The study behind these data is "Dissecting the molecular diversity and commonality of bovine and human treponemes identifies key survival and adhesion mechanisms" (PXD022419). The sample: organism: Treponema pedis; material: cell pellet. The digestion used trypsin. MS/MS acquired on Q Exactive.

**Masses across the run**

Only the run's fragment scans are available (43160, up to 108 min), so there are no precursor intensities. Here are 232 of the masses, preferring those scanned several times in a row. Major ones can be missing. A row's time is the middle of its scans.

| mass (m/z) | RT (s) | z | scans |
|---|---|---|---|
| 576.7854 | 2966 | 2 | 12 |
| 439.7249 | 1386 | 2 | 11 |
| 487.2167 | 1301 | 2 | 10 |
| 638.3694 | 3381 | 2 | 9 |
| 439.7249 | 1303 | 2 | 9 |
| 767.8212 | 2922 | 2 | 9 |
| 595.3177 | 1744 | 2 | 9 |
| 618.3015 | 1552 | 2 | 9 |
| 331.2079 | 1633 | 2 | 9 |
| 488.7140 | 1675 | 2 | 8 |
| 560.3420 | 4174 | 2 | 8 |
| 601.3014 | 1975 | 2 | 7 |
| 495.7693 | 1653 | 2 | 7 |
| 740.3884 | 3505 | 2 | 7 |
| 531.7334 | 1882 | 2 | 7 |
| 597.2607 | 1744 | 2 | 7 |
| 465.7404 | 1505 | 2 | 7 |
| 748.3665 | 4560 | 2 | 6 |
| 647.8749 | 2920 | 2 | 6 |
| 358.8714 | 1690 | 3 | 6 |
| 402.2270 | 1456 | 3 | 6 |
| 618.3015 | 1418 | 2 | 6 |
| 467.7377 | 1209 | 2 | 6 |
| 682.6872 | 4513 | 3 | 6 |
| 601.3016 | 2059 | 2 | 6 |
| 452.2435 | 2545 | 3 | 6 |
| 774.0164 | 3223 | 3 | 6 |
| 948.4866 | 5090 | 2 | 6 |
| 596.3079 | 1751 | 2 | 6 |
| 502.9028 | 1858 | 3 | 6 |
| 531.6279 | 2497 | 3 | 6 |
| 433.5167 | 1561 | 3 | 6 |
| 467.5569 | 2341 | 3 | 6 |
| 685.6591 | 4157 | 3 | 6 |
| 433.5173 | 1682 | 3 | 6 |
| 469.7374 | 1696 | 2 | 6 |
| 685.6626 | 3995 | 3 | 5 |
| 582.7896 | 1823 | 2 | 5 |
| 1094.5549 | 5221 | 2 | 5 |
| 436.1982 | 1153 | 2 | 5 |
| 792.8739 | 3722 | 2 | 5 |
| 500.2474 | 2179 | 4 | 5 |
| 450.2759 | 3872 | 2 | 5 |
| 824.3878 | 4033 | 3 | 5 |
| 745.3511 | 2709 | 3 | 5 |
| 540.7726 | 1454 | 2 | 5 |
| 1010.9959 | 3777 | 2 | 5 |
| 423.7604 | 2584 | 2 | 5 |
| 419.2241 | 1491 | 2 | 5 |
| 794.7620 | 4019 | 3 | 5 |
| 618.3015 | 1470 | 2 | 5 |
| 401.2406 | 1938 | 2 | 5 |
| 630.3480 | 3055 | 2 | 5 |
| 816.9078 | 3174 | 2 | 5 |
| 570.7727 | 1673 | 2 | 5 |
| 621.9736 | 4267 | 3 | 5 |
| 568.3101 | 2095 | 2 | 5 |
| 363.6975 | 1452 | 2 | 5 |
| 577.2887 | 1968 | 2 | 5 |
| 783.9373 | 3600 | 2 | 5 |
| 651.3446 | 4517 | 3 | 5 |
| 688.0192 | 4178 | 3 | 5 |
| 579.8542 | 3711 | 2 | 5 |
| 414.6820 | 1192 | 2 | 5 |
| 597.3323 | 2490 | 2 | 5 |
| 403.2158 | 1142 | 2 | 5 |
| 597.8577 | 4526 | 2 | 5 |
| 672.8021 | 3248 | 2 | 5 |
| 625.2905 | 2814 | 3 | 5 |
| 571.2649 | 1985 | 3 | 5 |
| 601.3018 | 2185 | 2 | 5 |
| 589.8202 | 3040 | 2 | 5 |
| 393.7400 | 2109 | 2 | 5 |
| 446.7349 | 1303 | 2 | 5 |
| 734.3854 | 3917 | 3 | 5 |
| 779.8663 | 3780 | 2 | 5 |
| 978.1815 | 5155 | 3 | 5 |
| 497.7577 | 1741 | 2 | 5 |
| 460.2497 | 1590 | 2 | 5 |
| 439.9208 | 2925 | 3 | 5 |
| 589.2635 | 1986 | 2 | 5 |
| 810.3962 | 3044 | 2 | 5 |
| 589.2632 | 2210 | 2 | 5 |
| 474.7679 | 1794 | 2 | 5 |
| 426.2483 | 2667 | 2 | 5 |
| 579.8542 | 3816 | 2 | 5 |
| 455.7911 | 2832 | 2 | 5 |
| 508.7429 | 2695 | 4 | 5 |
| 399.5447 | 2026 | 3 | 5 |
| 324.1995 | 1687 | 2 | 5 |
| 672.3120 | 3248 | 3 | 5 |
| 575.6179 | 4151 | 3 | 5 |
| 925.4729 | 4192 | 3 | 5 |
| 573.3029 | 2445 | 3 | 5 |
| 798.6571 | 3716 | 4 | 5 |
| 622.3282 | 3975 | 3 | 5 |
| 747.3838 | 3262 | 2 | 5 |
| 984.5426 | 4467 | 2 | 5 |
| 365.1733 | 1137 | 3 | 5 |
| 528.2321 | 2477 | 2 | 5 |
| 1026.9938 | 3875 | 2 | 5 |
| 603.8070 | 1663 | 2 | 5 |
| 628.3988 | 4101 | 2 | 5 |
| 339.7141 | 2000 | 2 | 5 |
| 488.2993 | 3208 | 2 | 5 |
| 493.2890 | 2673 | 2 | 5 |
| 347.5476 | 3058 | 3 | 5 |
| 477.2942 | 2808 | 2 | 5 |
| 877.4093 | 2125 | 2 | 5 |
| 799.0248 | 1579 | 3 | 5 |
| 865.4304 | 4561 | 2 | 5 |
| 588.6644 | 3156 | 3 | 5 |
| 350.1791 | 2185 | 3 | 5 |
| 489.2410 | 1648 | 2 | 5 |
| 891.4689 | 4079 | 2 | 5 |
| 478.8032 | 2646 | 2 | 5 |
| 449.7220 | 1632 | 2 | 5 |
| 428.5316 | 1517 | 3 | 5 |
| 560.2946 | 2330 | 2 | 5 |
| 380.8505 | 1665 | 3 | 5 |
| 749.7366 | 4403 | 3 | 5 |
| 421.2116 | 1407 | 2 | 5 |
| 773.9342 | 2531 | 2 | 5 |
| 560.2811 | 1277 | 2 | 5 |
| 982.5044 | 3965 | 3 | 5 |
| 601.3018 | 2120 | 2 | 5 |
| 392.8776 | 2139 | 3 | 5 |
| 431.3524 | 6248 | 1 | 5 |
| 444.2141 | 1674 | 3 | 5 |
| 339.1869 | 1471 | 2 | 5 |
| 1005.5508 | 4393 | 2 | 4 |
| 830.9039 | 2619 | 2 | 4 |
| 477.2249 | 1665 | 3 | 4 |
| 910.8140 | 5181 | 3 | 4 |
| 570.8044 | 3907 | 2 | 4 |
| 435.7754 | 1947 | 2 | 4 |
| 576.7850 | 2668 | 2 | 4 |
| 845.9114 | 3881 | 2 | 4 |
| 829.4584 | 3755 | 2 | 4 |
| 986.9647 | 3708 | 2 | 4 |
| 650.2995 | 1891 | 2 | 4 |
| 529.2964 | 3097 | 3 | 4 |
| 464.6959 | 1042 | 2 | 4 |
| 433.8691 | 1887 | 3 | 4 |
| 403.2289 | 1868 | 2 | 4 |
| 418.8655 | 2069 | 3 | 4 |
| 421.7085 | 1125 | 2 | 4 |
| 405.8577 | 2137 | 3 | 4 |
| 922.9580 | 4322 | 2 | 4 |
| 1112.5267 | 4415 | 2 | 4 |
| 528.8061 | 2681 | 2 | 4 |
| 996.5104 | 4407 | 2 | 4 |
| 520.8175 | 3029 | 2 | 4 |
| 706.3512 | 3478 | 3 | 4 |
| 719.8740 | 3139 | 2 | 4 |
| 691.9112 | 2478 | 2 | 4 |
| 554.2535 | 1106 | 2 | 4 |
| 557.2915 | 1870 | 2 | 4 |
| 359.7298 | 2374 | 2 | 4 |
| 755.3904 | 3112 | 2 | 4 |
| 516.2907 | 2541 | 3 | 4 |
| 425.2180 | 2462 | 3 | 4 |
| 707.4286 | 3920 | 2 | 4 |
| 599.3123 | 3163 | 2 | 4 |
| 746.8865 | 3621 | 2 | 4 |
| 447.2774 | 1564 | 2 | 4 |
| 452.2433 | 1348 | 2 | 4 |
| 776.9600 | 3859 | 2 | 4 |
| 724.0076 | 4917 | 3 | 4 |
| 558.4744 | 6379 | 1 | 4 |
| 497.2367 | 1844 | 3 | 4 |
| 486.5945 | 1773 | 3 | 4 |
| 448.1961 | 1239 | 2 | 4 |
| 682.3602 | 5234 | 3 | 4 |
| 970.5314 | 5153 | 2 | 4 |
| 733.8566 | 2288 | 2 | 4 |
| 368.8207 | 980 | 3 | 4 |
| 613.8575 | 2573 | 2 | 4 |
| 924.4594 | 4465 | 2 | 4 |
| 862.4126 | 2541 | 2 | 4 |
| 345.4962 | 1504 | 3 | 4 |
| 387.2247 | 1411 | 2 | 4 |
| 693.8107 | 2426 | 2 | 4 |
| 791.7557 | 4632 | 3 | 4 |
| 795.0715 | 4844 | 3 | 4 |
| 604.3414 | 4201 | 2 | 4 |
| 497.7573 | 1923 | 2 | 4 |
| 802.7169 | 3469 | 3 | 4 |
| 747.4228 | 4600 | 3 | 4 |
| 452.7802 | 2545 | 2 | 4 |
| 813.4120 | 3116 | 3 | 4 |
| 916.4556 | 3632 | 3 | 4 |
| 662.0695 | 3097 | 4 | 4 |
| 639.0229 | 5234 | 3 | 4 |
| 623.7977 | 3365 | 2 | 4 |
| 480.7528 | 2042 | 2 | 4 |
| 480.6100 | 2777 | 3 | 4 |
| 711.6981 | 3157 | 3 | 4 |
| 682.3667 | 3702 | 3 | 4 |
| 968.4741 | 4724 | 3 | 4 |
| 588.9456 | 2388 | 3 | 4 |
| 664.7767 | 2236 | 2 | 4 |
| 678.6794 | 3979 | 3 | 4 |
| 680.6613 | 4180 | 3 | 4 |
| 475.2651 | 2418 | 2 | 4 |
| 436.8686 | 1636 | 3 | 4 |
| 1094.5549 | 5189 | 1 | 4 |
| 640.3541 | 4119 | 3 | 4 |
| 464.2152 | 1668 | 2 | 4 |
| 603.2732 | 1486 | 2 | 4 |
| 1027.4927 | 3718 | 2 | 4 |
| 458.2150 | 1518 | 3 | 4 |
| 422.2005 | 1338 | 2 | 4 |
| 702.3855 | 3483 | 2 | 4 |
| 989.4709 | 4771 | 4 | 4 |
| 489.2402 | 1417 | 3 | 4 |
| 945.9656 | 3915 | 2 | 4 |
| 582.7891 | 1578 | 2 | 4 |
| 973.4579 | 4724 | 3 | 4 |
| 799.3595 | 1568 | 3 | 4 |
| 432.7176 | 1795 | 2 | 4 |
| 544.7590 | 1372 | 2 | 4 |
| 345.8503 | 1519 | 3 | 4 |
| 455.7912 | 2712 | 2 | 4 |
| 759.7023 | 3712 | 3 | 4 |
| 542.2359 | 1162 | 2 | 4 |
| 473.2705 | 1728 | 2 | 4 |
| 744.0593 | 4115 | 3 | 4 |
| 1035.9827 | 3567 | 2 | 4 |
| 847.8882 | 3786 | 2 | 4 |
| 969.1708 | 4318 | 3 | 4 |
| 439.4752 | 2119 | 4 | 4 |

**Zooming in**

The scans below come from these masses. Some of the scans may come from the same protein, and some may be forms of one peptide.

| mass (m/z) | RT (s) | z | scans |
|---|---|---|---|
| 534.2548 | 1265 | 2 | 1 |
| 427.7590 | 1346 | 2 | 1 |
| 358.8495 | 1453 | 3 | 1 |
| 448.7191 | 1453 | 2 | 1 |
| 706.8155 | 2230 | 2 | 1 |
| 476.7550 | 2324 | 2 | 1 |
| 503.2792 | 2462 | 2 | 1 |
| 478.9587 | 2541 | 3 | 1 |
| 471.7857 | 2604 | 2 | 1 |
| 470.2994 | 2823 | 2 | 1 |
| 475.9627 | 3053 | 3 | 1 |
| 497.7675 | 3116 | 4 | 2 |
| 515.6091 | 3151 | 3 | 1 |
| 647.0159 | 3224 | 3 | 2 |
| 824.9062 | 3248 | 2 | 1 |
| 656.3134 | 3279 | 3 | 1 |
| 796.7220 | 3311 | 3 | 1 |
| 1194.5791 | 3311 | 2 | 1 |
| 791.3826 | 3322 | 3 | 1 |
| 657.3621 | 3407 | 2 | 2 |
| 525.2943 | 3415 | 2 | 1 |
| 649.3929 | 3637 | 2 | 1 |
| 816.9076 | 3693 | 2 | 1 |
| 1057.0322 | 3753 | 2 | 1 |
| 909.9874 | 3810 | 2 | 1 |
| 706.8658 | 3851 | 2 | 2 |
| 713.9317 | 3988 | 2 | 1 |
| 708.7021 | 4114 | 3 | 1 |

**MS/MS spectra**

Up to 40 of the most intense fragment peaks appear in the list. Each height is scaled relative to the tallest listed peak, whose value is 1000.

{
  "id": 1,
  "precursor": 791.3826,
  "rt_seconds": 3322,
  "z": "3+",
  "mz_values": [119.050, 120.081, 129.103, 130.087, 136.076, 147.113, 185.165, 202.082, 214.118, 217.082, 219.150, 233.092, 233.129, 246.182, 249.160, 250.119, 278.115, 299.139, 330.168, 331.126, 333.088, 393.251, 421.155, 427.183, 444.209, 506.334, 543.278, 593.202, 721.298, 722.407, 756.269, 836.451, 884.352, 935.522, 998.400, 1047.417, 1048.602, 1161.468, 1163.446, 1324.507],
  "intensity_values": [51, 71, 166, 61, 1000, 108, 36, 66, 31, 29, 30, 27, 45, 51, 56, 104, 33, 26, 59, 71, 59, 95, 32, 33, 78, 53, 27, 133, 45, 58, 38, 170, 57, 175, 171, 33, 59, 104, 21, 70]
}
Leading candidate: NYKPYC(+57.02)GDYYIVNSELFVK
Est. probability: 99%
Not ruled out: n/a
Assignments: y1 at 147.113, y2 at 246.182, y3 at 393.251, y4 at 506.334, y6 at 722.407, y7 at 836.451, y8 at 935.522, y9 at 1048.602, b2 at 278.115, b8 at 998.400, b9 at 1161.468, y1-H2O at 129.103, y1-NH3 at 130.087, a2 at 250.119, internal NS at 202.082, internal VN at 214.118, internal SE at 217.082, internal SEL at 330.168, internal NSE at 331.126, internal C(+57.02)GD at 333.088, internal PYC(+57.02) at 421.155, internal NSEL at 444.209, internal PYC(+57.02)GD at 593.202, internal PYC(+57.02)GDY at 756.269, F immonium at 120.081, Y immonium at 136.076

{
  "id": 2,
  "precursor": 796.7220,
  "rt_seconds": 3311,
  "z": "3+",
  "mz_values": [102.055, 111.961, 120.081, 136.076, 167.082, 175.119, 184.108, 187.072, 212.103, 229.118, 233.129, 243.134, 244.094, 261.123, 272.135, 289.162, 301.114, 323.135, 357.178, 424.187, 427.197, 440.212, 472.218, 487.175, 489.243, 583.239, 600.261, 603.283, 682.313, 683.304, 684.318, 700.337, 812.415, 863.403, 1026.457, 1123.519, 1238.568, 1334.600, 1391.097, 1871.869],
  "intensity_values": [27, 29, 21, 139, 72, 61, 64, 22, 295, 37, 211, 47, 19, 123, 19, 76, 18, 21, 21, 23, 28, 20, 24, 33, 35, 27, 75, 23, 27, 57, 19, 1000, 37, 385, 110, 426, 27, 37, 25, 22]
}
Leading candidate: IDAGNELVLEPNPYYPNAENR
Est. probability: 99%
Not ruled out: n/a
Assignments: y1 at 175.119, y2 at 289.162, y4 at 489.243, y5 at 603.283, y6 at 700.337, y7 at 863.403, y8 at 1026.457, y9 at 1123.519, y11 at 1334.600, b2 at 229.118, b4 at 357.178, b6 at 600.261, b8 at 812.415, y2-NH3 at 272.135, y4-NH3 at 472.218, y6-NH3 at 683.304, b6-NH3 at 583.239, internal PN-CO at 184.108, internal DA at 187.072, internal PN at 212.103, internal PY-CO at 233.129, internal EL at 243.134, internal NE at 244.094, internal PY at 261.123, internal GNE at 301.114, internal PYY at 424.187, E immonium at 102.055, Y immonium at 136.076

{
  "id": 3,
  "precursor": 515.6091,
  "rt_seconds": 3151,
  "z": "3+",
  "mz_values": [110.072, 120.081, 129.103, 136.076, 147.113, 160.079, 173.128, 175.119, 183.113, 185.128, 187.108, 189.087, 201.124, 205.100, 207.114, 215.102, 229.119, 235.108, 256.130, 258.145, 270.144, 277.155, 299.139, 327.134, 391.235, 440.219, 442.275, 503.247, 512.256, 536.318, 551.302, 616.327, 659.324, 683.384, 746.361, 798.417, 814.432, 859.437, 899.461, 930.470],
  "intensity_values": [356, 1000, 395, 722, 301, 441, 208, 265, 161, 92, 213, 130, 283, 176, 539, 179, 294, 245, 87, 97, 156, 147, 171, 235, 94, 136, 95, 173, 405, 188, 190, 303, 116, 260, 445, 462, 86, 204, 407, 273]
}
Leading candidate: IDVSSIALSFGGGGHK
Est. probability: 90%
Not ruled out: n/a
Assignments: y1 at 147.113, y6 at 512.256, y7 at 659.324, y8 at 746.361, y9 at 859.437, y10 at 930.470, b2 at 229.119, y1-H2O at 129.103, a2 at 201.124, H immonium at 110.072, F immonium at 120.081
Probably co-isolated: MTDFLTFR (2+, m/z 515.76): y1 at 175.119, y4 at 536.318, y5 at 683.384, y6 at 798.417, y7 at 899.461

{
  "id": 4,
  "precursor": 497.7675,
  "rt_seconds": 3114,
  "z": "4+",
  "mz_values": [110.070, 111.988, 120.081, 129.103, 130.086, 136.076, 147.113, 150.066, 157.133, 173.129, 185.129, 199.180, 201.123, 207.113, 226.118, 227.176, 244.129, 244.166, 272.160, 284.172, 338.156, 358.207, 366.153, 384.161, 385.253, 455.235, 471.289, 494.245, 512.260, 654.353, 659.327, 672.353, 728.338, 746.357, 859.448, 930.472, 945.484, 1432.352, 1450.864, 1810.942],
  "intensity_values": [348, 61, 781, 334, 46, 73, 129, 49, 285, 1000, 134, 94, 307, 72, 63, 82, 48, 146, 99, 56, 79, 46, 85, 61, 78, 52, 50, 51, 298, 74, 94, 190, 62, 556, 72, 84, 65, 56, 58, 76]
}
Compared with scan 3, this peptide measures about 443.24 Da heavier. Recurring here: that scan's y1, y6, y7, y8, y9 and y10. Shifted by that mass: scan 3's b2 to 672.353 (b6 here).
Leading candidate: SLDKIDVSSIALSFGGGGHK
Est. probability: 99%
Not ruled out: n/a
Assignments: y1 at 147.113, y2 at 284.172, y5 at 455.235, y6 at 512.260, y7 at 659.327, y8 at 746.357, y9 at 859.448, y10 at 930.472, b2 at 201.123, b6 at 672.353, b9 at 945.484, y1-H2O at 129.103, y1-NH3 at 130.086, y8-H2O at 728.338, b6-H2O at 654.353, a2 at 173.129, internal IA-CO at 157.133, internal IA at 185.129, internal DK at 244.129, internal SIA at 272.160, H immonium at 110.070, F immonium at 120.081

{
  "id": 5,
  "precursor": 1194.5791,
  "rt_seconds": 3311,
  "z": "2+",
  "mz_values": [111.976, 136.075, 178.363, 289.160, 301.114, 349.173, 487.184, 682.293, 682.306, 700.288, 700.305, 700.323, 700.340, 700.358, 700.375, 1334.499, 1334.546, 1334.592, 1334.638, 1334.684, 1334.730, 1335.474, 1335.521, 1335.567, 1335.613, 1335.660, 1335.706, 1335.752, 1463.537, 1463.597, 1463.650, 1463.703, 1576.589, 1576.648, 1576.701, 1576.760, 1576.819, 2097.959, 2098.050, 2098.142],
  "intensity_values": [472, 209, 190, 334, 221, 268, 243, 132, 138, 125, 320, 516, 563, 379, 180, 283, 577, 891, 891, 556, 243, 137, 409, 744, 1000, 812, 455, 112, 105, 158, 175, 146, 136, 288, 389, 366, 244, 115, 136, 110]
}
The same neutral mass as scan 2, at another charge and at about the same time. Recurring here: that scan's y2, y6 and y11.
Leading candidate: IDAGNELVLEPNPYYPNAENR
Est. probability: 90%
Not ruled out: n/a
Assignments: y2 at 289.160, y6 at 700.340, y11 at 1334.592, y12 at 1463.650, y13 at 1576.760, Y immonium at 136.075

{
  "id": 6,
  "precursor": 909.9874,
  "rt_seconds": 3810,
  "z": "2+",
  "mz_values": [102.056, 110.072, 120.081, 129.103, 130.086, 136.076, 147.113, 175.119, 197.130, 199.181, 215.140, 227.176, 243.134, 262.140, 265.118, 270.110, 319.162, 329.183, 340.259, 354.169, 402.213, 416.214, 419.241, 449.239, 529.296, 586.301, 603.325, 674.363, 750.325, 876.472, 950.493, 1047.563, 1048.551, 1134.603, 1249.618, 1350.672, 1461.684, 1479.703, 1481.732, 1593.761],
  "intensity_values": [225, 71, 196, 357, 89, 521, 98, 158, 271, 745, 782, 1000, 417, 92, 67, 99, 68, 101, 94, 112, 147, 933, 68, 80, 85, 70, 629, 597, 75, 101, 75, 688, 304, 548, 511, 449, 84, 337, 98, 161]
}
Leading candidate: LLLETDSPYLAPSPFR
Est. probability: 99%
Not ruled out: n/a
Assignments: y1 at 175.119, y3 at 419.241, y5 at 603.325, y6 at 674.363, y9 at 1047.563, y10 at 1134.603, y11 at 1249.618, y12 at 1350.672, y13 at 1479.703, b2 at 227.176, b3 at 340.259, y3-NH3 at 402.213, y5-NH3 at 586.301, a2 at 199.181, internal LE-CO at 215.140, internal LE at 243.134, E immonium at 102.056, F immonium at 120.081, Y immonium at 136.076

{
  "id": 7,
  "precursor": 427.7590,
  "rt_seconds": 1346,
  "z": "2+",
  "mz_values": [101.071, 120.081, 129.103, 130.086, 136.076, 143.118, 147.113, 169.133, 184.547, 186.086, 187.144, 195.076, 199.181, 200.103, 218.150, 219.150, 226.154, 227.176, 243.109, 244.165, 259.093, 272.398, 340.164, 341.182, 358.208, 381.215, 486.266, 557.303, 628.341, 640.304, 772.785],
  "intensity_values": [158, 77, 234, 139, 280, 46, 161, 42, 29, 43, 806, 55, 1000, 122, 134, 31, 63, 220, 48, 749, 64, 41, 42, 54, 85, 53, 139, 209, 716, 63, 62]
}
Leading candidate: LIAAGANPK
Est. probability: 99%
Not ruled out: n/a
Assignments: y1 at 147.113, y2 at 244.165, y3 at 358.208, y5 at 486.266, y6 at 557.303, y7 at 628.341, b2 at 227.176, y1-H2O at 129.103, y1-NH3 at 130.086, y2-H2O at 226.154, y3-NH3 at 341.182, a2 at 199.181, internal AN at 186.086, internal AAG at 200.103, internal GAN at 243.109, internal GANP at 340.164

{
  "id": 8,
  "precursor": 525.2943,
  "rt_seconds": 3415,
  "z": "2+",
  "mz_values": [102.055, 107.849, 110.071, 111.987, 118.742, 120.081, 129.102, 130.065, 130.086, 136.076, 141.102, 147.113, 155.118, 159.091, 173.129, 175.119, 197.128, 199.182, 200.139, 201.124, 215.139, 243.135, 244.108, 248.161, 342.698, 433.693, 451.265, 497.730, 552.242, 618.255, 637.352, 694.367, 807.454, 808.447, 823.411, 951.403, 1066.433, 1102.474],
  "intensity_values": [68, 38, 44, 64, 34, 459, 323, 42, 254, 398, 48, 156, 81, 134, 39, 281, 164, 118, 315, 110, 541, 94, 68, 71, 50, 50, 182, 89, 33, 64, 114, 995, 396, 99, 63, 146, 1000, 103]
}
Leading candidate: ELIGWYLR
Est. probability: 99%
Not ruled out: n/a
Assignments: y1 at 175.119, y3 at 451.265, y4 at 637.352, y5 at 694.367, y6 at 807.454, b2 at 243.135, a1 at 102.055, a2 at 215.139, internal GW at 244.108, Y immonium at 136.076, W immonium at 159.091

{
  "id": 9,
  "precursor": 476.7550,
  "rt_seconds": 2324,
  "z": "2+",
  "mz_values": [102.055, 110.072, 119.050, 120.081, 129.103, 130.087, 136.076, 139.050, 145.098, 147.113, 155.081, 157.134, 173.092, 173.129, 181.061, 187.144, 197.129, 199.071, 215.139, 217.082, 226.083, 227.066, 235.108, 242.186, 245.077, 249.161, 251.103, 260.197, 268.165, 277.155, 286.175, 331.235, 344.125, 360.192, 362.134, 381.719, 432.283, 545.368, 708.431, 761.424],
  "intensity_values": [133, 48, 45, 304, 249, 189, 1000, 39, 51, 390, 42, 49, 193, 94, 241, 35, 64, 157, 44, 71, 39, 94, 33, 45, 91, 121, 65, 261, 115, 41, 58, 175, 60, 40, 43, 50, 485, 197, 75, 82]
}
Leading candidate: EDYITALK
Est. probability: 99%
Not ruled out: n/a
Assignments: y1 at 147.113, y2 at 260.197, y3 at 331.235, y4 at 432.283, y5 at 545.368, y6 at 708.431, b2 at 245.077, y1-H2O at 129.103, y1-NH3 at 130.087, y2-H2O at 242.186, b2-H2O at 227.066, a1 at 102.055, a2 at 217.082, internal TA-CO at 145.098, internal TA-H2O at 155.081, internal TA at 173.092, internal IT-CO at 187.144, internal IT-H2O at 197.129, internal IT at 215.139, internal YI-CO at 249.161, internal ITA-H2O at 268.165, internal YI at 277.155, internal ITA at 286.175, Y immonium at 136.076

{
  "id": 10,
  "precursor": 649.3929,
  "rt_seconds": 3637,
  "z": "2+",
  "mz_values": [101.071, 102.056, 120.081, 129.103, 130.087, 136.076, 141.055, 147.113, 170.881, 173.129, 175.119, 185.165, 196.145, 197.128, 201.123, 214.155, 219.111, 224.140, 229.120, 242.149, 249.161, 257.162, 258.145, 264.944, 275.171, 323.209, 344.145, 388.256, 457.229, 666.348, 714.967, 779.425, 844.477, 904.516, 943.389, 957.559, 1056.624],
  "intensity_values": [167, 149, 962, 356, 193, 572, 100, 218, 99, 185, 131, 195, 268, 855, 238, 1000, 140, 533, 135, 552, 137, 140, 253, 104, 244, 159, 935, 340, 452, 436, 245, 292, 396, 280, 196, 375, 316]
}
Leading candidate: QLVIDDLLLQK
Est. probability: 99%
Not ruled out: n/a
Assignments: y1 at 147.113, y2 at 275.171, y3 at 388.256, y7 at 844.477, y8 at 957.559, y9 at 1056.624, b2 at 242.149, y1-H2O at 129.103, y1-NH3 at 130.087, y2-H2O at 257.162, y2-NH3 at 258.145, b2-H2O at 224.140, b3-H2O at 323.209, b6-H2O at 666.348, b7-H2O at 779.425, a1 at 101.071, a2 at 214.155, internal ID-CO at 201.123, internal ID at 229.120, internal IDD at 344.145, internal IDDL at 457.229

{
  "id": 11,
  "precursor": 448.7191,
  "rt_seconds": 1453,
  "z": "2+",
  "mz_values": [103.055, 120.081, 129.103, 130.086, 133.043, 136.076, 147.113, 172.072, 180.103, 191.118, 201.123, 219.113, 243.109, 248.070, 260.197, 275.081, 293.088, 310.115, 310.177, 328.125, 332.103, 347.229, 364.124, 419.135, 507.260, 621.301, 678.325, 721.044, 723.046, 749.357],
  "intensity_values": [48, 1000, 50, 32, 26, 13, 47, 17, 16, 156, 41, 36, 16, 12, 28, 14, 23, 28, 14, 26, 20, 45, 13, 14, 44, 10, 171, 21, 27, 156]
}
Leading candidate: FAGNC(+57.02)SLK
Est. probability: 99%
Not ruled out: n/a
Assignments: y1 at 147.113, y2 at 260.197, y3 at 347.229, y4 at 507.260, y5 at 621.301, y6 at 678.325, y7 at 749.357, b2 at 219.113, y1-H2O at 129.103, y1-NH3 at 130.086, a2 at 191.118, internal GN at 172.072, internal SL at 201.123, internal AGN at 243.109, internal C(+57.02)S at 248.070, internal NC(+57.02) at 275.081, internal GNC(+57.02) at 332.103, internal GNC(+57.02)S at 419.135, F immonium at 120.081, C(cam) immonium at 133.043

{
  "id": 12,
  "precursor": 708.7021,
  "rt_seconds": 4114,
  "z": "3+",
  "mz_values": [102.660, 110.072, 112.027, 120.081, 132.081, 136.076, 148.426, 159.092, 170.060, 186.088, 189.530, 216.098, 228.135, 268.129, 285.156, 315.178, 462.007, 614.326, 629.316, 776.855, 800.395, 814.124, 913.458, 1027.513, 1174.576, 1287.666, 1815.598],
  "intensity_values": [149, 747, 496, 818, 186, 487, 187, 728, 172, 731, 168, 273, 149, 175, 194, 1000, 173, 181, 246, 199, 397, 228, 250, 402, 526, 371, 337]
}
Leading candidate: NAVTNISHLFNIGEYYLR
Est. probability: 90%
Not ruled out: n/a
Assignments: y4 at 614.326, y6 at 800.395, y7 at 913.458, y8 at 1027.513, y9 at 1174.576, y10 at 1287.666, b2 at 186.088, b3 at 285.156, b3-NH3 at 268.129, internal TN at 216.098, internal NI at 228.135, H immonium at 110.072, F immonium at 120.081, Y immonium at 136.076

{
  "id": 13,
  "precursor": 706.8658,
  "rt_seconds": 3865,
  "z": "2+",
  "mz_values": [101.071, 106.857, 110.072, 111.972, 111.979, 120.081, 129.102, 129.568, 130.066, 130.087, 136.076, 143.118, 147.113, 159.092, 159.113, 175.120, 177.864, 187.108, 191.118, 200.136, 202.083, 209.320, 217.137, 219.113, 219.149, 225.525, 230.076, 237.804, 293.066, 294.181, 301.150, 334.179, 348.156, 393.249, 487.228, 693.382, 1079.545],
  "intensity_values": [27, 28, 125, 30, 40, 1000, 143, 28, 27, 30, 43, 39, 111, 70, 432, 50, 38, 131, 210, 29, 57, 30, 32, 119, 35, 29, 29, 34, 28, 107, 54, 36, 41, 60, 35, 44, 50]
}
Leading candidate: SVFAEWSNVVFK
Est. probability: 99%
Not ruled out: n/a
Assignments: y1 at 147.113, y2 at 294.181, y3 at 393.249, y9 at 1079.545, b2 at 187.108, b3 at 334.179, y1-H2O at 129.102, y1-NH3 at 130.087, a2 at 159.113, internal FA-CO at 191.118, internal SN at 202.083, internal FA at 219.113, internal SNV at 301.150, internal FAE at 348.156, internal WSNV at 487.228, F immonium at 120.081, W immonium at 159.092

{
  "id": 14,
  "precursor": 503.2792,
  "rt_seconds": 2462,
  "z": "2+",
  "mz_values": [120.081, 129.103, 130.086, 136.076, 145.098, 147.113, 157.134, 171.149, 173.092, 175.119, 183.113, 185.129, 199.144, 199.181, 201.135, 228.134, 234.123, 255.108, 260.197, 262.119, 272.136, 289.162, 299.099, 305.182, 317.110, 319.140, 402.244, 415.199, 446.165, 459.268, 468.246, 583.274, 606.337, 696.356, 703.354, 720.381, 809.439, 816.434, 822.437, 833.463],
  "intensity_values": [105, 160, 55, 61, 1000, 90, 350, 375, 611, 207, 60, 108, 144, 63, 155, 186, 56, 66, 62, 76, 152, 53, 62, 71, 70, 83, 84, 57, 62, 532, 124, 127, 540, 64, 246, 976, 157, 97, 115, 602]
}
Leading candidate: TALNFGLNR
Est. probability: 99%
Not ruled out: n/a
Assignments: y1 at 175.119, y2 at 289.162, y3 at 402.244, y4 at 459.268, y5 at 606.337, y6 at 720.381, y7 at 833.463, b2 at 173.092, y2-NH3 at 272.136, y6-NH3 at 703.354, y7-NH3 at 816.434, a2 at 145.098, internal AL-CO at 157.134, internal AL at 185.129, internal LN at 228.134, internal NF-CO at 234.123, internal NF at 262.119, internal NFG at 319.140, F immonium at 120.081

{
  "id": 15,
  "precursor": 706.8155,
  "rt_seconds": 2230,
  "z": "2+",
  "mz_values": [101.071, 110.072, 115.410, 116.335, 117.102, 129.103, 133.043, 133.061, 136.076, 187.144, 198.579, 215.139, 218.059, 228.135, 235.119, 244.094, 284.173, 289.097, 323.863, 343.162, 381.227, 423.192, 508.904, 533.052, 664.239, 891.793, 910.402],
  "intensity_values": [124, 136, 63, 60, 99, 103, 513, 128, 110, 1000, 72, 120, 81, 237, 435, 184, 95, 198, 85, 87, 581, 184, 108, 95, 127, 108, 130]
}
Leading candidate: TLC(+57.02)GAMNEIM(+15.99)EK
Est. probability: 85%
Not ruled out: n/a
Assignments: y3 at 423.192, y7 at 910.402, b2 at 215.139, y1-H2O at 129.103, a2 at 187.144, internal C(+57.02)GA at 289.097, C(cam) immonium at 133.043

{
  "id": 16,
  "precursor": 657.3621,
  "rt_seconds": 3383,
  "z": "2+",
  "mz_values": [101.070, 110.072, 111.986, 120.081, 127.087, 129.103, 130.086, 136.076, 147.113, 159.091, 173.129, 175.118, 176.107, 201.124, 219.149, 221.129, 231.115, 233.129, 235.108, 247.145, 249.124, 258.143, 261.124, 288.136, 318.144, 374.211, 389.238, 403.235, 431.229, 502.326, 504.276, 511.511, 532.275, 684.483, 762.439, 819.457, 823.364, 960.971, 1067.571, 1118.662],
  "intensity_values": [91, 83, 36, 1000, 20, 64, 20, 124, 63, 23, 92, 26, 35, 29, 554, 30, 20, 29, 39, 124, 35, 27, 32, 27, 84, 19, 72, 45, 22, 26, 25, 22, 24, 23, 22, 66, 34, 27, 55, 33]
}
Leading candidate: FVFTGPYIIEK
Est. probability: 99%
Not ruled out: n/a
Assignments: y1 at 147.113, y3 at 389.238, y4 at 502.326, y6 at 762.439, y7 at 819.457, y9 at 1067.571, b2 at 247.145, y1-H2O at 129.103, y1-NH3 at 130.086, y2-H2O at 258.143, a2 at 219.149, internal FT-CO at 221.129, internal PY-CO at 233.129, internal FT at 249.124, internal PY at 261.124, internal GPY at 318.144, internal GPYI at 431.229, F immonium at 120.081, Y immonium at 136.076

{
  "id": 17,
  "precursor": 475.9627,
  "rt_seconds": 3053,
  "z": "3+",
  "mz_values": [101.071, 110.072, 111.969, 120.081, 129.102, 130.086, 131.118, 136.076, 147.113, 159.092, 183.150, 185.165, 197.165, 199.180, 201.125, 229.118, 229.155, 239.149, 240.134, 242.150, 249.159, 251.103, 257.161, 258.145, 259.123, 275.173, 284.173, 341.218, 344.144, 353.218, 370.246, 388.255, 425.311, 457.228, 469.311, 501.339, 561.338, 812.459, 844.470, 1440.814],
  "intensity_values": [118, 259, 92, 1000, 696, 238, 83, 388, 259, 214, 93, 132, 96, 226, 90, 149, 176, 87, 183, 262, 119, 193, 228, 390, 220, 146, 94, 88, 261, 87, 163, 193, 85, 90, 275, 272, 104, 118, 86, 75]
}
Against scan 10, the neutral mass is about 128.10 Da heavier. The peaks in common include that scan's y1, y2, y3 and y7. Moved by the same mass: that scan's b2 to 370.246 (b3 here).
Leading candidate: KQLVIDDLLLQK
Est. probability: 99%
Not ruled out: n/a
Assignments: y1 at 147.113, y2 at 275.173, y3 at 388.255, y4 at 501.339, y7 at 844.470, b2 at 257.161, b3 at 370.246, b4 at 469.311, b7 at 812.459, y1-H2O at 129.102, y1-NH3 at 130.086, y2-NH3 at 258.145, b2-H2O at 239.149, b2-NH3 at 240.134, b3-NH3 at 353.218, internal QLV at 341.218, internal IDD at 344.144, internal IDDL at 457.228, Q immonium at 101.071

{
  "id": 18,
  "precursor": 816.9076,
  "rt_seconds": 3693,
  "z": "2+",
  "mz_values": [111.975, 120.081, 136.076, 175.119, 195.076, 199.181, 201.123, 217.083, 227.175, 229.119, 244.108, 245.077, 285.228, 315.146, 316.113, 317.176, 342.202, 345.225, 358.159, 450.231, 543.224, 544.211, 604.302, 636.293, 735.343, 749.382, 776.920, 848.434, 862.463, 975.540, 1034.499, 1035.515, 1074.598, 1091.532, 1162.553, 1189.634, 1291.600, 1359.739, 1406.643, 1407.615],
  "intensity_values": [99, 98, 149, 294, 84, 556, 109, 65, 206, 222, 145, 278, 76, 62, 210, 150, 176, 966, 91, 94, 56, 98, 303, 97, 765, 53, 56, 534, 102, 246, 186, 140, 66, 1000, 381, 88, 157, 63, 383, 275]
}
Leading candidate: ILDEAGWIMGSDGIR
Est. probability: 99%
Not ruled out: n/a
Assignments: y1 at 175.119, y3 at 345.225, y6 at 604.302, y7 at 735.343, y8 at 848.434, y9 at 1034.499, y10 at 1091.532, y11 at 1162.553, y12 at 1291.600, y13 at 1406.643, b2 at 227.175, b3 at 342.202, a2 at 199.181, internal LD-CO at 201.123, internal DE-CO at 217.083, internal LD at 229.119, internal GW at 244.108, internal DE at 245.077, internal AGW at 315.146, internal DEA at 316.113, internal LDE at 358.159

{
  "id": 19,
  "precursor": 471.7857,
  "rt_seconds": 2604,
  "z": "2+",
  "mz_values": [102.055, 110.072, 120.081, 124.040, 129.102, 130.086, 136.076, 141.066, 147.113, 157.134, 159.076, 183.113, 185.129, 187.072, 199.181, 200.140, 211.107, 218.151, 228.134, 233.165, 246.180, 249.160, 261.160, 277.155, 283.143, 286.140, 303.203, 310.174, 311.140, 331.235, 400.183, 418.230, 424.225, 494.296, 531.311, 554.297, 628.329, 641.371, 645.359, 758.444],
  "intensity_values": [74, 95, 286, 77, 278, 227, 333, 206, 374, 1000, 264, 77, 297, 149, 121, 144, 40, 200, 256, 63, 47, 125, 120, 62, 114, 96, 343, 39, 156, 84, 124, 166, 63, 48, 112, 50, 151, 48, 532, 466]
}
Leading candidate: LALNEALAK
Est. probability: 95%
Not ruled out: n/a
Assignments: y1 at 147.113, y2 at 218.151, y3 at 331.235, y5 at 531.311, y6 at 645.359, y7 at 758.444, b2 at 185.129, y1-H2O at 129.102, y1-NH3 at 130.086, y2-H2O at 200.140, y6-NH3 at 628.329, a2 at 157.134, internal LN at 228.134, E immonium at 102.055

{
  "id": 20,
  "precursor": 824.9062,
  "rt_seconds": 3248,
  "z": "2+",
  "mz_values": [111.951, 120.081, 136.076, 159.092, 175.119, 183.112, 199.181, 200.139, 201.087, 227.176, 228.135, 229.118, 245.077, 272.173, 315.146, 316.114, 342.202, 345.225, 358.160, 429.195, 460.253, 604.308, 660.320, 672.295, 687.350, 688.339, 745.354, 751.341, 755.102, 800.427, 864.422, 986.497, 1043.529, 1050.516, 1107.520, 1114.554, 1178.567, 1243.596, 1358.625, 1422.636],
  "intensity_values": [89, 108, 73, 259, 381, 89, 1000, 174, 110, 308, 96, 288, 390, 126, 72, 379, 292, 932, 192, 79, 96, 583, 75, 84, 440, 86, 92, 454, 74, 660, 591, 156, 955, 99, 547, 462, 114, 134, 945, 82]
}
Against scan 18, this peptide measures about 16.00 Da heavier. Shared peaks include that scan's b2, b3, y1, y3 and y6. Shifted by that mass: scan 18's y7 to 751.341, y8 to 864.422, y9 to 1050.516, y10 to 1107.520, y11 to 1178.567.
Leading candidate: ILDEAGWIM(+15.99)GSDGIR
Est. probability: 99%
Not ruled out: n/a
Assignments: y1 at 175.119, y3 at 345.225, y4 at 460.253, y6 at 604.308, y7 at 751.341, y8 at 864.422, y9 at 1050.516, y10 at 1107.520, y11 at 1178.567, y13 at 1422.636, b2 at 227.176, b3 at 342.202, y8-CH4SO at 800.427, y10-CH4SO at 1043.529, a2 at 199.181, internal EA at 201.087, internal LD at 229.118, internal DE at 245.077, internal AGW at 315.146, internal DEA at 316.114, internal LDE at 358.160, W immonium at 159.092

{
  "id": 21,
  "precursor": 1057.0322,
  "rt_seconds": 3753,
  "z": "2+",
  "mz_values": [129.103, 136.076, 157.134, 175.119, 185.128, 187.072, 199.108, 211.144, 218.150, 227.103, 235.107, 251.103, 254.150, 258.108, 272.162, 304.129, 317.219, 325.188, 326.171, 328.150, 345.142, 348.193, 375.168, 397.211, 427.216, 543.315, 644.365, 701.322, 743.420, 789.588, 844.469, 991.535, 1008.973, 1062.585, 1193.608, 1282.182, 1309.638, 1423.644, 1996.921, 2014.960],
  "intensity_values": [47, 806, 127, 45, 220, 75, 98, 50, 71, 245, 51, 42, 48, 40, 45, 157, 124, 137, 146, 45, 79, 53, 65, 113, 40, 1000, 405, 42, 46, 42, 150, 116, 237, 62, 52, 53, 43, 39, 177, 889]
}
Leading candidate: LAYSAGELDMAFTVTPEVAK
Est. probability: 99%
Not ruled out: n/a
Assignments: y2 at 218.150, y3 at 317.219, y5 at 543.315, y6 at 644.365, y7 at 743.420, y8 at 844.469, y9 at 991.535, y10 at 1062.585, y11 at 1193.608, b2 at 185.128, b3 at 348.193, y1-H2O at 129.103, a2 at 157.134, internal GE at 187.072, internal TP at 199.108, internal PE at 227.103, internal AY at 235.107, internal YS at 251.103, internal AGE at 258.108, internal PEV at 326.171, internal TPE at 328.150, internal SAGE at 345.142, internal PEVA at 397.211, internal VTPE at 427.216, Y immonium at 136.076

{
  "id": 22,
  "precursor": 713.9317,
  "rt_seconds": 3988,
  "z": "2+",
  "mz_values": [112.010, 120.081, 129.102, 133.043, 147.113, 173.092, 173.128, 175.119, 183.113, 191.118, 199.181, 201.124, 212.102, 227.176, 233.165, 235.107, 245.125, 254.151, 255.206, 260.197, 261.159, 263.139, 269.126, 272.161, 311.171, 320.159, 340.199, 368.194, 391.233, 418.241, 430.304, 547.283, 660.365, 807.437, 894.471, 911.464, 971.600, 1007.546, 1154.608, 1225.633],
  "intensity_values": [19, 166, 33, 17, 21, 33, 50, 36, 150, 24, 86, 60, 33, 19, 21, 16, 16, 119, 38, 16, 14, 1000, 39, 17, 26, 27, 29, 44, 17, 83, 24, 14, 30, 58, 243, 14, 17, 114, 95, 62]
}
Leading candidate: ILDNSEVLLAVLK
Est. probability: 90%
Not ruled out: n/a
Assignments: y1 at 147.113, y2 at 260.197, y4 at 430.304, y9 at 971.600, b2 at 227.176, y1-H2O at 129.102, a2 at 199.181
Probably co-isolated: VTAFISFIEGVSR (2+, m/z 713.39): y1 at 175.119, b2 at 201.124, b3 at 272.161, y4 at 418.241, y5 at 547.283, y6 at 660.365, y7 at 807.437, y8 at 894.471, y9 at 1007.546

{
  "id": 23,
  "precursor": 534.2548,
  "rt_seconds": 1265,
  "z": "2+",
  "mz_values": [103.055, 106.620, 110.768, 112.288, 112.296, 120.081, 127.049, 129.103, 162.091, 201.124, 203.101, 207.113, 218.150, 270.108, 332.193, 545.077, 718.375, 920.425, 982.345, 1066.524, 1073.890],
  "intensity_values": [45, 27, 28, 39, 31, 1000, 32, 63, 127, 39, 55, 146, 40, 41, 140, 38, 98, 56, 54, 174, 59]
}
Leading candidate: FSDGETVNAK
Est. probability: 90%
Not ruled out: n/a
Assignments: y2 at 218.150, y3 at 332.193, y7 at 718.375, y9 at 920.425, y1-H2O at 129.103, y2-NH3 at 201.124, a2 at 207.113, F immonium at 120.081

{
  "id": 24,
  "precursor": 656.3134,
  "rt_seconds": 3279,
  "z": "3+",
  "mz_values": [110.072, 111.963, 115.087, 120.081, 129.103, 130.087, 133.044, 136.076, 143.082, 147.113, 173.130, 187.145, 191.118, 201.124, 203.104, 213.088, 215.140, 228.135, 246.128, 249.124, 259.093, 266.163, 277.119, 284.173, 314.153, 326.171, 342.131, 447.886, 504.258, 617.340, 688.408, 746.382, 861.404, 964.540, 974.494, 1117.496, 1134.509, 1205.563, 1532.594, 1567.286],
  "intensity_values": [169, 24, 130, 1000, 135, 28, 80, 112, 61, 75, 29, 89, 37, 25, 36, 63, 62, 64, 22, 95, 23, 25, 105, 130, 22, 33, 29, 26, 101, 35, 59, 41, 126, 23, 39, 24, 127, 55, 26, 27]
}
Leading candidate: AAFEETLAC(+57.02)IDEIGYHK
Est. probability: 99%
Not ruled out: n/a
Assignments: y1 at 147.113, y2 at 284.173, y4 at 504.258, y5 at 617.340, y6 at 746.382, y7 at 861.404, y8 at 974.494, y10 at 1205.563, b2 at 143.082, y1-H2O at 129.103, y1-NH3 at 130.087, y2-H2O at 266.163, y9-NH3 at 1117.496, a2 at 115.087, internal TL-CO at 187.145, internal TL at 215.140, internal FE-CO at 249.124, internal EE at 259.093, internal FE at 277.119, H immonium at 110.072, F immonium at 120.081, C(cam) immonium at 133.044, Y immonium at 136.076

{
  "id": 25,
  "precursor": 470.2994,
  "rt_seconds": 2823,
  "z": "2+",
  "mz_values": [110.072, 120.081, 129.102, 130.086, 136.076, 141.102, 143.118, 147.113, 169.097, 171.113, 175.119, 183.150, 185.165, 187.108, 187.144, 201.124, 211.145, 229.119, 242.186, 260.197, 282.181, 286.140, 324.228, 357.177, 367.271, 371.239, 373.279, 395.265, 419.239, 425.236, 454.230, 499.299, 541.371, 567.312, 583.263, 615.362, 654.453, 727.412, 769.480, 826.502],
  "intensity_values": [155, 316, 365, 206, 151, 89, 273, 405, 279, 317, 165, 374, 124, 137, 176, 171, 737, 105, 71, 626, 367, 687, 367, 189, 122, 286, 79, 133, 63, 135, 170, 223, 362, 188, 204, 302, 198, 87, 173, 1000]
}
Leading candidate: IGDIAPLLK
Est. probability: 99%
Not ruled out: n/a
Assignments: y1 at 147.113, y2 at 260.197, y3 at 373.279, y5 at 541.371, y6 at 654.453, y7 at 769.480, y8 at 826.502, b2 at 171.113, b3 at 286.140, b6 at 567.312, y1-H2O at 129.102, y1-NH3 at 130.086, y2-H2O at 242.186, a2 at 143.118, internal AP-CO at 141.102, internal AP at 169.097, internal PL-CO at 183.150, internal DI-CO at 201.124, internal PL at 211.145, internal DI at 229.119, internal IAP at 282.181, internal PLL at 324.228, internal GDIA at 357.177, internal IAPL at 395.265

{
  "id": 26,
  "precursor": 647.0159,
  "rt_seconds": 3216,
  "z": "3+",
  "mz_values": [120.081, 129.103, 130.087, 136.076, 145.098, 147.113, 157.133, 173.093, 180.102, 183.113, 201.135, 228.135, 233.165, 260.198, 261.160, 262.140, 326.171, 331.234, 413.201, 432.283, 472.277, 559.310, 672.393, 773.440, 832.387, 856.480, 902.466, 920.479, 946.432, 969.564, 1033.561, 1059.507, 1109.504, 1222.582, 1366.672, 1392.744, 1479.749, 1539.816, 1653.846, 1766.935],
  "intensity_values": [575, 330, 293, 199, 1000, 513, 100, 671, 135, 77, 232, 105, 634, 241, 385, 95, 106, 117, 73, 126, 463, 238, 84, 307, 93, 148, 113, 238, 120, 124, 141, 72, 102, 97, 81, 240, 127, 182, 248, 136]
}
Relative to scan 14, the neutral mass is about 933.48 Da heavier. Shared peaks include that scan's b2. Moved by the same mass: scan 14's y4 to 1392.744 (y12 here), y5 to 1539.816 (y13 here), y6 to 1653.846 (y14 here), y7 to 1766.935 (y15 here).
Leading candidate: TALNFGLNREDYITALK
Est. probability: 99%
Not ruled out: n/a
Assignments: y1 at 147.113, y2 at 260.198, y3 at 331.234, y4 at 432.283, y12 at 1392.744, y13 at 1539.816, y14 at 1653.846, y15 at 1766.935, b2 at 173.093, y1-H2O at 129.103, y1-NH3 at 130.087, a2 at 145.098, internal LN at 228.135, F immonium at 120.081, Y immonium at 136.076
Probably co-isolated: IFIM(+15.99)TLSPIDK (2+, m/z 647.36): b2 at 261.160, y2 at 262.140, y4 at 472.277, y5 at 559.310, y6 at 672.393, y7 at 773.440, y8 at 920.479, y9 at 1033.561

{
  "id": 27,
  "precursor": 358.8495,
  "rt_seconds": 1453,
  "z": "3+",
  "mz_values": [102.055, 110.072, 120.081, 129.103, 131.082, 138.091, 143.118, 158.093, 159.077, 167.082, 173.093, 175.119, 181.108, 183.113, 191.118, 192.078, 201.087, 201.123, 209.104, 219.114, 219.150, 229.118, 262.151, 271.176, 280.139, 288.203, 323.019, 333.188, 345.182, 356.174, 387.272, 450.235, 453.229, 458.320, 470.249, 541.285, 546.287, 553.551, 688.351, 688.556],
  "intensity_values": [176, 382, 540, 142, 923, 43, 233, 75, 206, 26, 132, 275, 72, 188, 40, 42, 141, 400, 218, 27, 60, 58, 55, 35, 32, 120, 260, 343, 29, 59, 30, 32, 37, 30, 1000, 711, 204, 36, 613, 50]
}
Leading candidate: SAEVFAHASR
Est. probability: 99%
Not ruled out: n/a
Assignments: y1 at 175.119, y2 at 262.151, y3 at 333.188, y4 at 470.249, y5 at 541.285, y6 at 688.351, b2 at 159.077, y1-NH3 at 158.093, a2 at 131.082, internal AE-CO at 173.093, internal AH-CO at 181.108, internal FA-CO at 191.118, internal AE at 201.087, internal EV-CO at 201.123, internal AH at 209.104, internal FA at 219.114, internal EV at 229.118, internal AHA at 280.139, internal FAH at 356.174, E immonium at 102.055, H immonium at 110.072, F immonium at 120.081

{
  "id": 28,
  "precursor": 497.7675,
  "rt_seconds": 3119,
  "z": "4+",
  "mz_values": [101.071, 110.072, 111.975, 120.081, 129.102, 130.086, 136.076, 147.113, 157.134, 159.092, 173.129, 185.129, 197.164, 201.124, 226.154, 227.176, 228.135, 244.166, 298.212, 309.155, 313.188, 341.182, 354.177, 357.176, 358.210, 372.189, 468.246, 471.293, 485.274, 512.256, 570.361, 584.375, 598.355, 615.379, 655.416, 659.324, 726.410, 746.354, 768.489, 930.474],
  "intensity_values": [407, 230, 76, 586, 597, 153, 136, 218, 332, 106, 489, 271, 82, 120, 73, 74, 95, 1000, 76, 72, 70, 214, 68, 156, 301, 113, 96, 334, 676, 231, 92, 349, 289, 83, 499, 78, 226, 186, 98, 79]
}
Same precursor as scan 4 and at about the same time. Shared peaks include that scan's b2, y1, y6, y7, y8 and y10.
Leading candidate: SLDKIDVSSIALSFGGGGHK
Est. probability: 90%
Not ruled out: n/a
Assignments: y1 at 147.113, y6 at 512.256, y7 at 659.324, y8 at 746.354, y10 at 930.474, b2 at 201.124, y1-H2O at 129.102, y1-NH3 at 130.086, a2 at 173.129, internal IAL at 298.212, H immonium at 110.072, F immonium at 120.081
Probably co-isolated: KNEILQLAILNPK (3+, m/z 498.64): y2 at 244.166, y3 at 358.210, b3 at 372.189, y4 at 471.293, b4 at 485.274, y5 at 584.375, b5 at 598.355, y6 at 655.416, b6 at 726.410

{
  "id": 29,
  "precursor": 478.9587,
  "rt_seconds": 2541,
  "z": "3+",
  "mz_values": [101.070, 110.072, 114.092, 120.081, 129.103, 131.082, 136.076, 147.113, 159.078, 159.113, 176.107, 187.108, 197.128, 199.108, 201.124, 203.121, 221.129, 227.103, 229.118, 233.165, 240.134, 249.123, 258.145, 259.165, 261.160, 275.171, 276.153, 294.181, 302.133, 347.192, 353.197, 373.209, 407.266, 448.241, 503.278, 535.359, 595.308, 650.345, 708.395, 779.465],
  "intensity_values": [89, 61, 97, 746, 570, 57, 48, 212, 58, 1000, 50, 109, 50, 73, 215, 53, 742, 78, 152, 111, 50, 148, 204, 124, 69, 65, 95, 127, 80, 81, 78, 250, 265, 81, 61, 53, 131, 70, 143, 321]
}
Leading candidate: SVDIIKPPVIPEK
Est. probability: 99%
Not ruled out: n/a
Assignments: y1 at 147.113, y2 at 276.153, y3 at 373.209, y7 at 779.465, b2 at 187.108, b3 at 302.133, y1-H2O at 129.103, y2-H2O at 258.145, a2 at 159.113, internal PPV at 294.181, internal PPVI at 407.266

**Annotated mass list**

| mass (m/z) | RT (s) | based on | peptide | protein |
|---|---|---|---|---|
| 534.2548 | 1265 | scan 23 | FSDGETVNAK | Oligopeptide-binding protein oppA (S5ZVY6) |
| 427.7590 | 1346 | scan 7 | LIAAGANPK | DHH super, subfamily 1 (S6A915) |
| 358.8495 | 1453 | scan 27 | SAEVFAHASR | DHH super, subfamily 1 (S6A915) |
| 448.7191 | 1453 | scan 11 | FAGNC(+57.02)SLK | Oligopeptide-binding protein oppA (S5ZVY6) |
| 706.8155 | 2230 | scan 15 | TLC(+57.02)GAMNEIM(+15.99)EK | Oligopeptide-binding protein oppA (S5ZVY6) |
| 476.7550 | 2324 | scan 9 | EDYITALK | Oligopeptide-binding protein oppA (S5ZVY6) |
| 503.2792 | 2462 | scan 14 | TALNFGLNR | Oligopeptide-binding protein oppA (S5ZVY6) |
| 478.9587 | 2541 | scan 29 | SVDIIKPPVIPEK | DHH super, subfamily 1 (S6A915) |
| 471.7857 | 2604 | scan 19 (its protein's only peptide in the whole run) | LALNEALAK | Penicillin-binding protein (S5ZNT0) (rests on one peptide) |
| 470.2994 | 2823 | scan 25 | IGDIAPLLK | DHH super, subfamily 1 (S6A915) |
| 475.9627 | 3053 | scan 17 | KQLVIDDLLLQK | Lipoprotein (S6A368) |
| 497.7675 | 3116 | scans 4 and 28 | SLDKIDVSSIALSFGGGGHK | DHH super, subfamily 1 (S6A915) |
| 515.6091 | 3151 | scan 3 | IDVSSIALSFGGGGHK | DHH super, subfamily 1 (S6A915) |
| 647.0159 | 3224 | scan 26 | TALNFGLNREDYITALK | Oligopeptide-binding protein oppA (S5ZVY6) |
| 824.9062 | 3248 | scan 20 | ILDEAGWIM(+15.99)GSDGIR | Oligopeptide-binding protein oppA (S5ZVY6) |
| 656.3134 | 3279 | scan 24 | AAFEETLAC(+57.02)IDEIGYHK | TatD family hydrolase (S6A234) |
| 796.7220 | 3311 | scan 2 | IDAGNELVLEPNPYYPNAENR | Oligopeptide-binding protein oppA (S5ZVY6) |
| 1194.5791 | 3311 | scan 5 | IDAGNELVLEPNPYYPNAENR | Oligopeptide-binding protein oppA (S5ZVY6) |
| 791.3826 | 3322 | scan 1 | NYKPYC(+57.02)GDYYIVNSELFVK | Oligopeptide-binding protein oppA (S5ZVY6) |
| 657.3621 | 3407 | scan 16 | FVFTGPYIIEK | Oligopeptide-binding protein oppA (S5ZVY6) |
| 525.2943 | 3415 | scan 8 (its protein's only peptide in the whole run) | ELIGWYLR | Uncharacterized protein (S5ZZQ2) (rests on one peptide) |
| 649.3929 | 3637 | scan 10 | QLVIDDLLLQK | Lipoprotein (S6A368) |
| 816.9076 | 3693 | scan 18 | ILDEAGWIMGSDGIR | Oligopeptide-binding protein oppA (S5ZVY6) |
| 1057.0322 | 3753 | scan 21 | LAYSAGELDMAFTVTPEVAK | Oligopeptide-binding protein oppA (S5ZVY6) |
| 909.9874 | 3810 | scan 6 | LLLETDSPYLAPSPFR | TatD family hydrolase (S6A234) |
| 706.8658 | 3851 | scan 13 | SVFAEWSNVVFK | Oligopeptide-binding protein oppA (S5ZVY6) |
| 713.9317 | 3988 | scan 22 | ILDNSEVLLAVLK | a variant or close relative of Cyclic nucleotide-binding domain protein (A0A0B7GWG4) |
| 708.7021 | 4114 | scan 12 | NAVTNISHLFNIGEYYLR | a variant or close relative of Cyclic nucleotide-binding domain protein (A0A0B7GWG4) |

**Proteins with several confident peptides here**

- Scans 1, 2, 5, 9, 11, 13, 14, 15, 16, 18, 20, 21, 23 and 26: 12 peptides of Oligopeptide-binding protein oppA (TPE_2006, S5ZVY6, Treponema pedis). These scans cover residues 99-120, 154-165, 172-203, 219-238, 274-290, 305-312, 321-335 and 479-497 of its 497 residues.
- Scans 3, 4, 7, 25, 27, 28 and 29: 6 peptides of DHH super, subfamily 1 (TPE_2315, S6A915, Treponema pedis). These scans cover residues 5-17, 106-114, 184-202 and 288-307 of its 335 residues.
- Scans 6 and 24: 2 peptides of TatD family hydrolase (TPE_2581, S6A234, Treponema pedis). These scans cover residues 157-173 and 226-241 of its 285 residues.
- Scans 10 and 17: 2 peptides of Lipoprotein (TPE_0800, S6A368, Treponema pedis). These scans cover residues 253-264 of its 340 residues.
- Scans 12 and 22: 2 peptides of Cyclic nucleotide-binding domain protein (FUT82_03975, A0A0B7GWG4, Treponema phagedenis) or of its close relatives.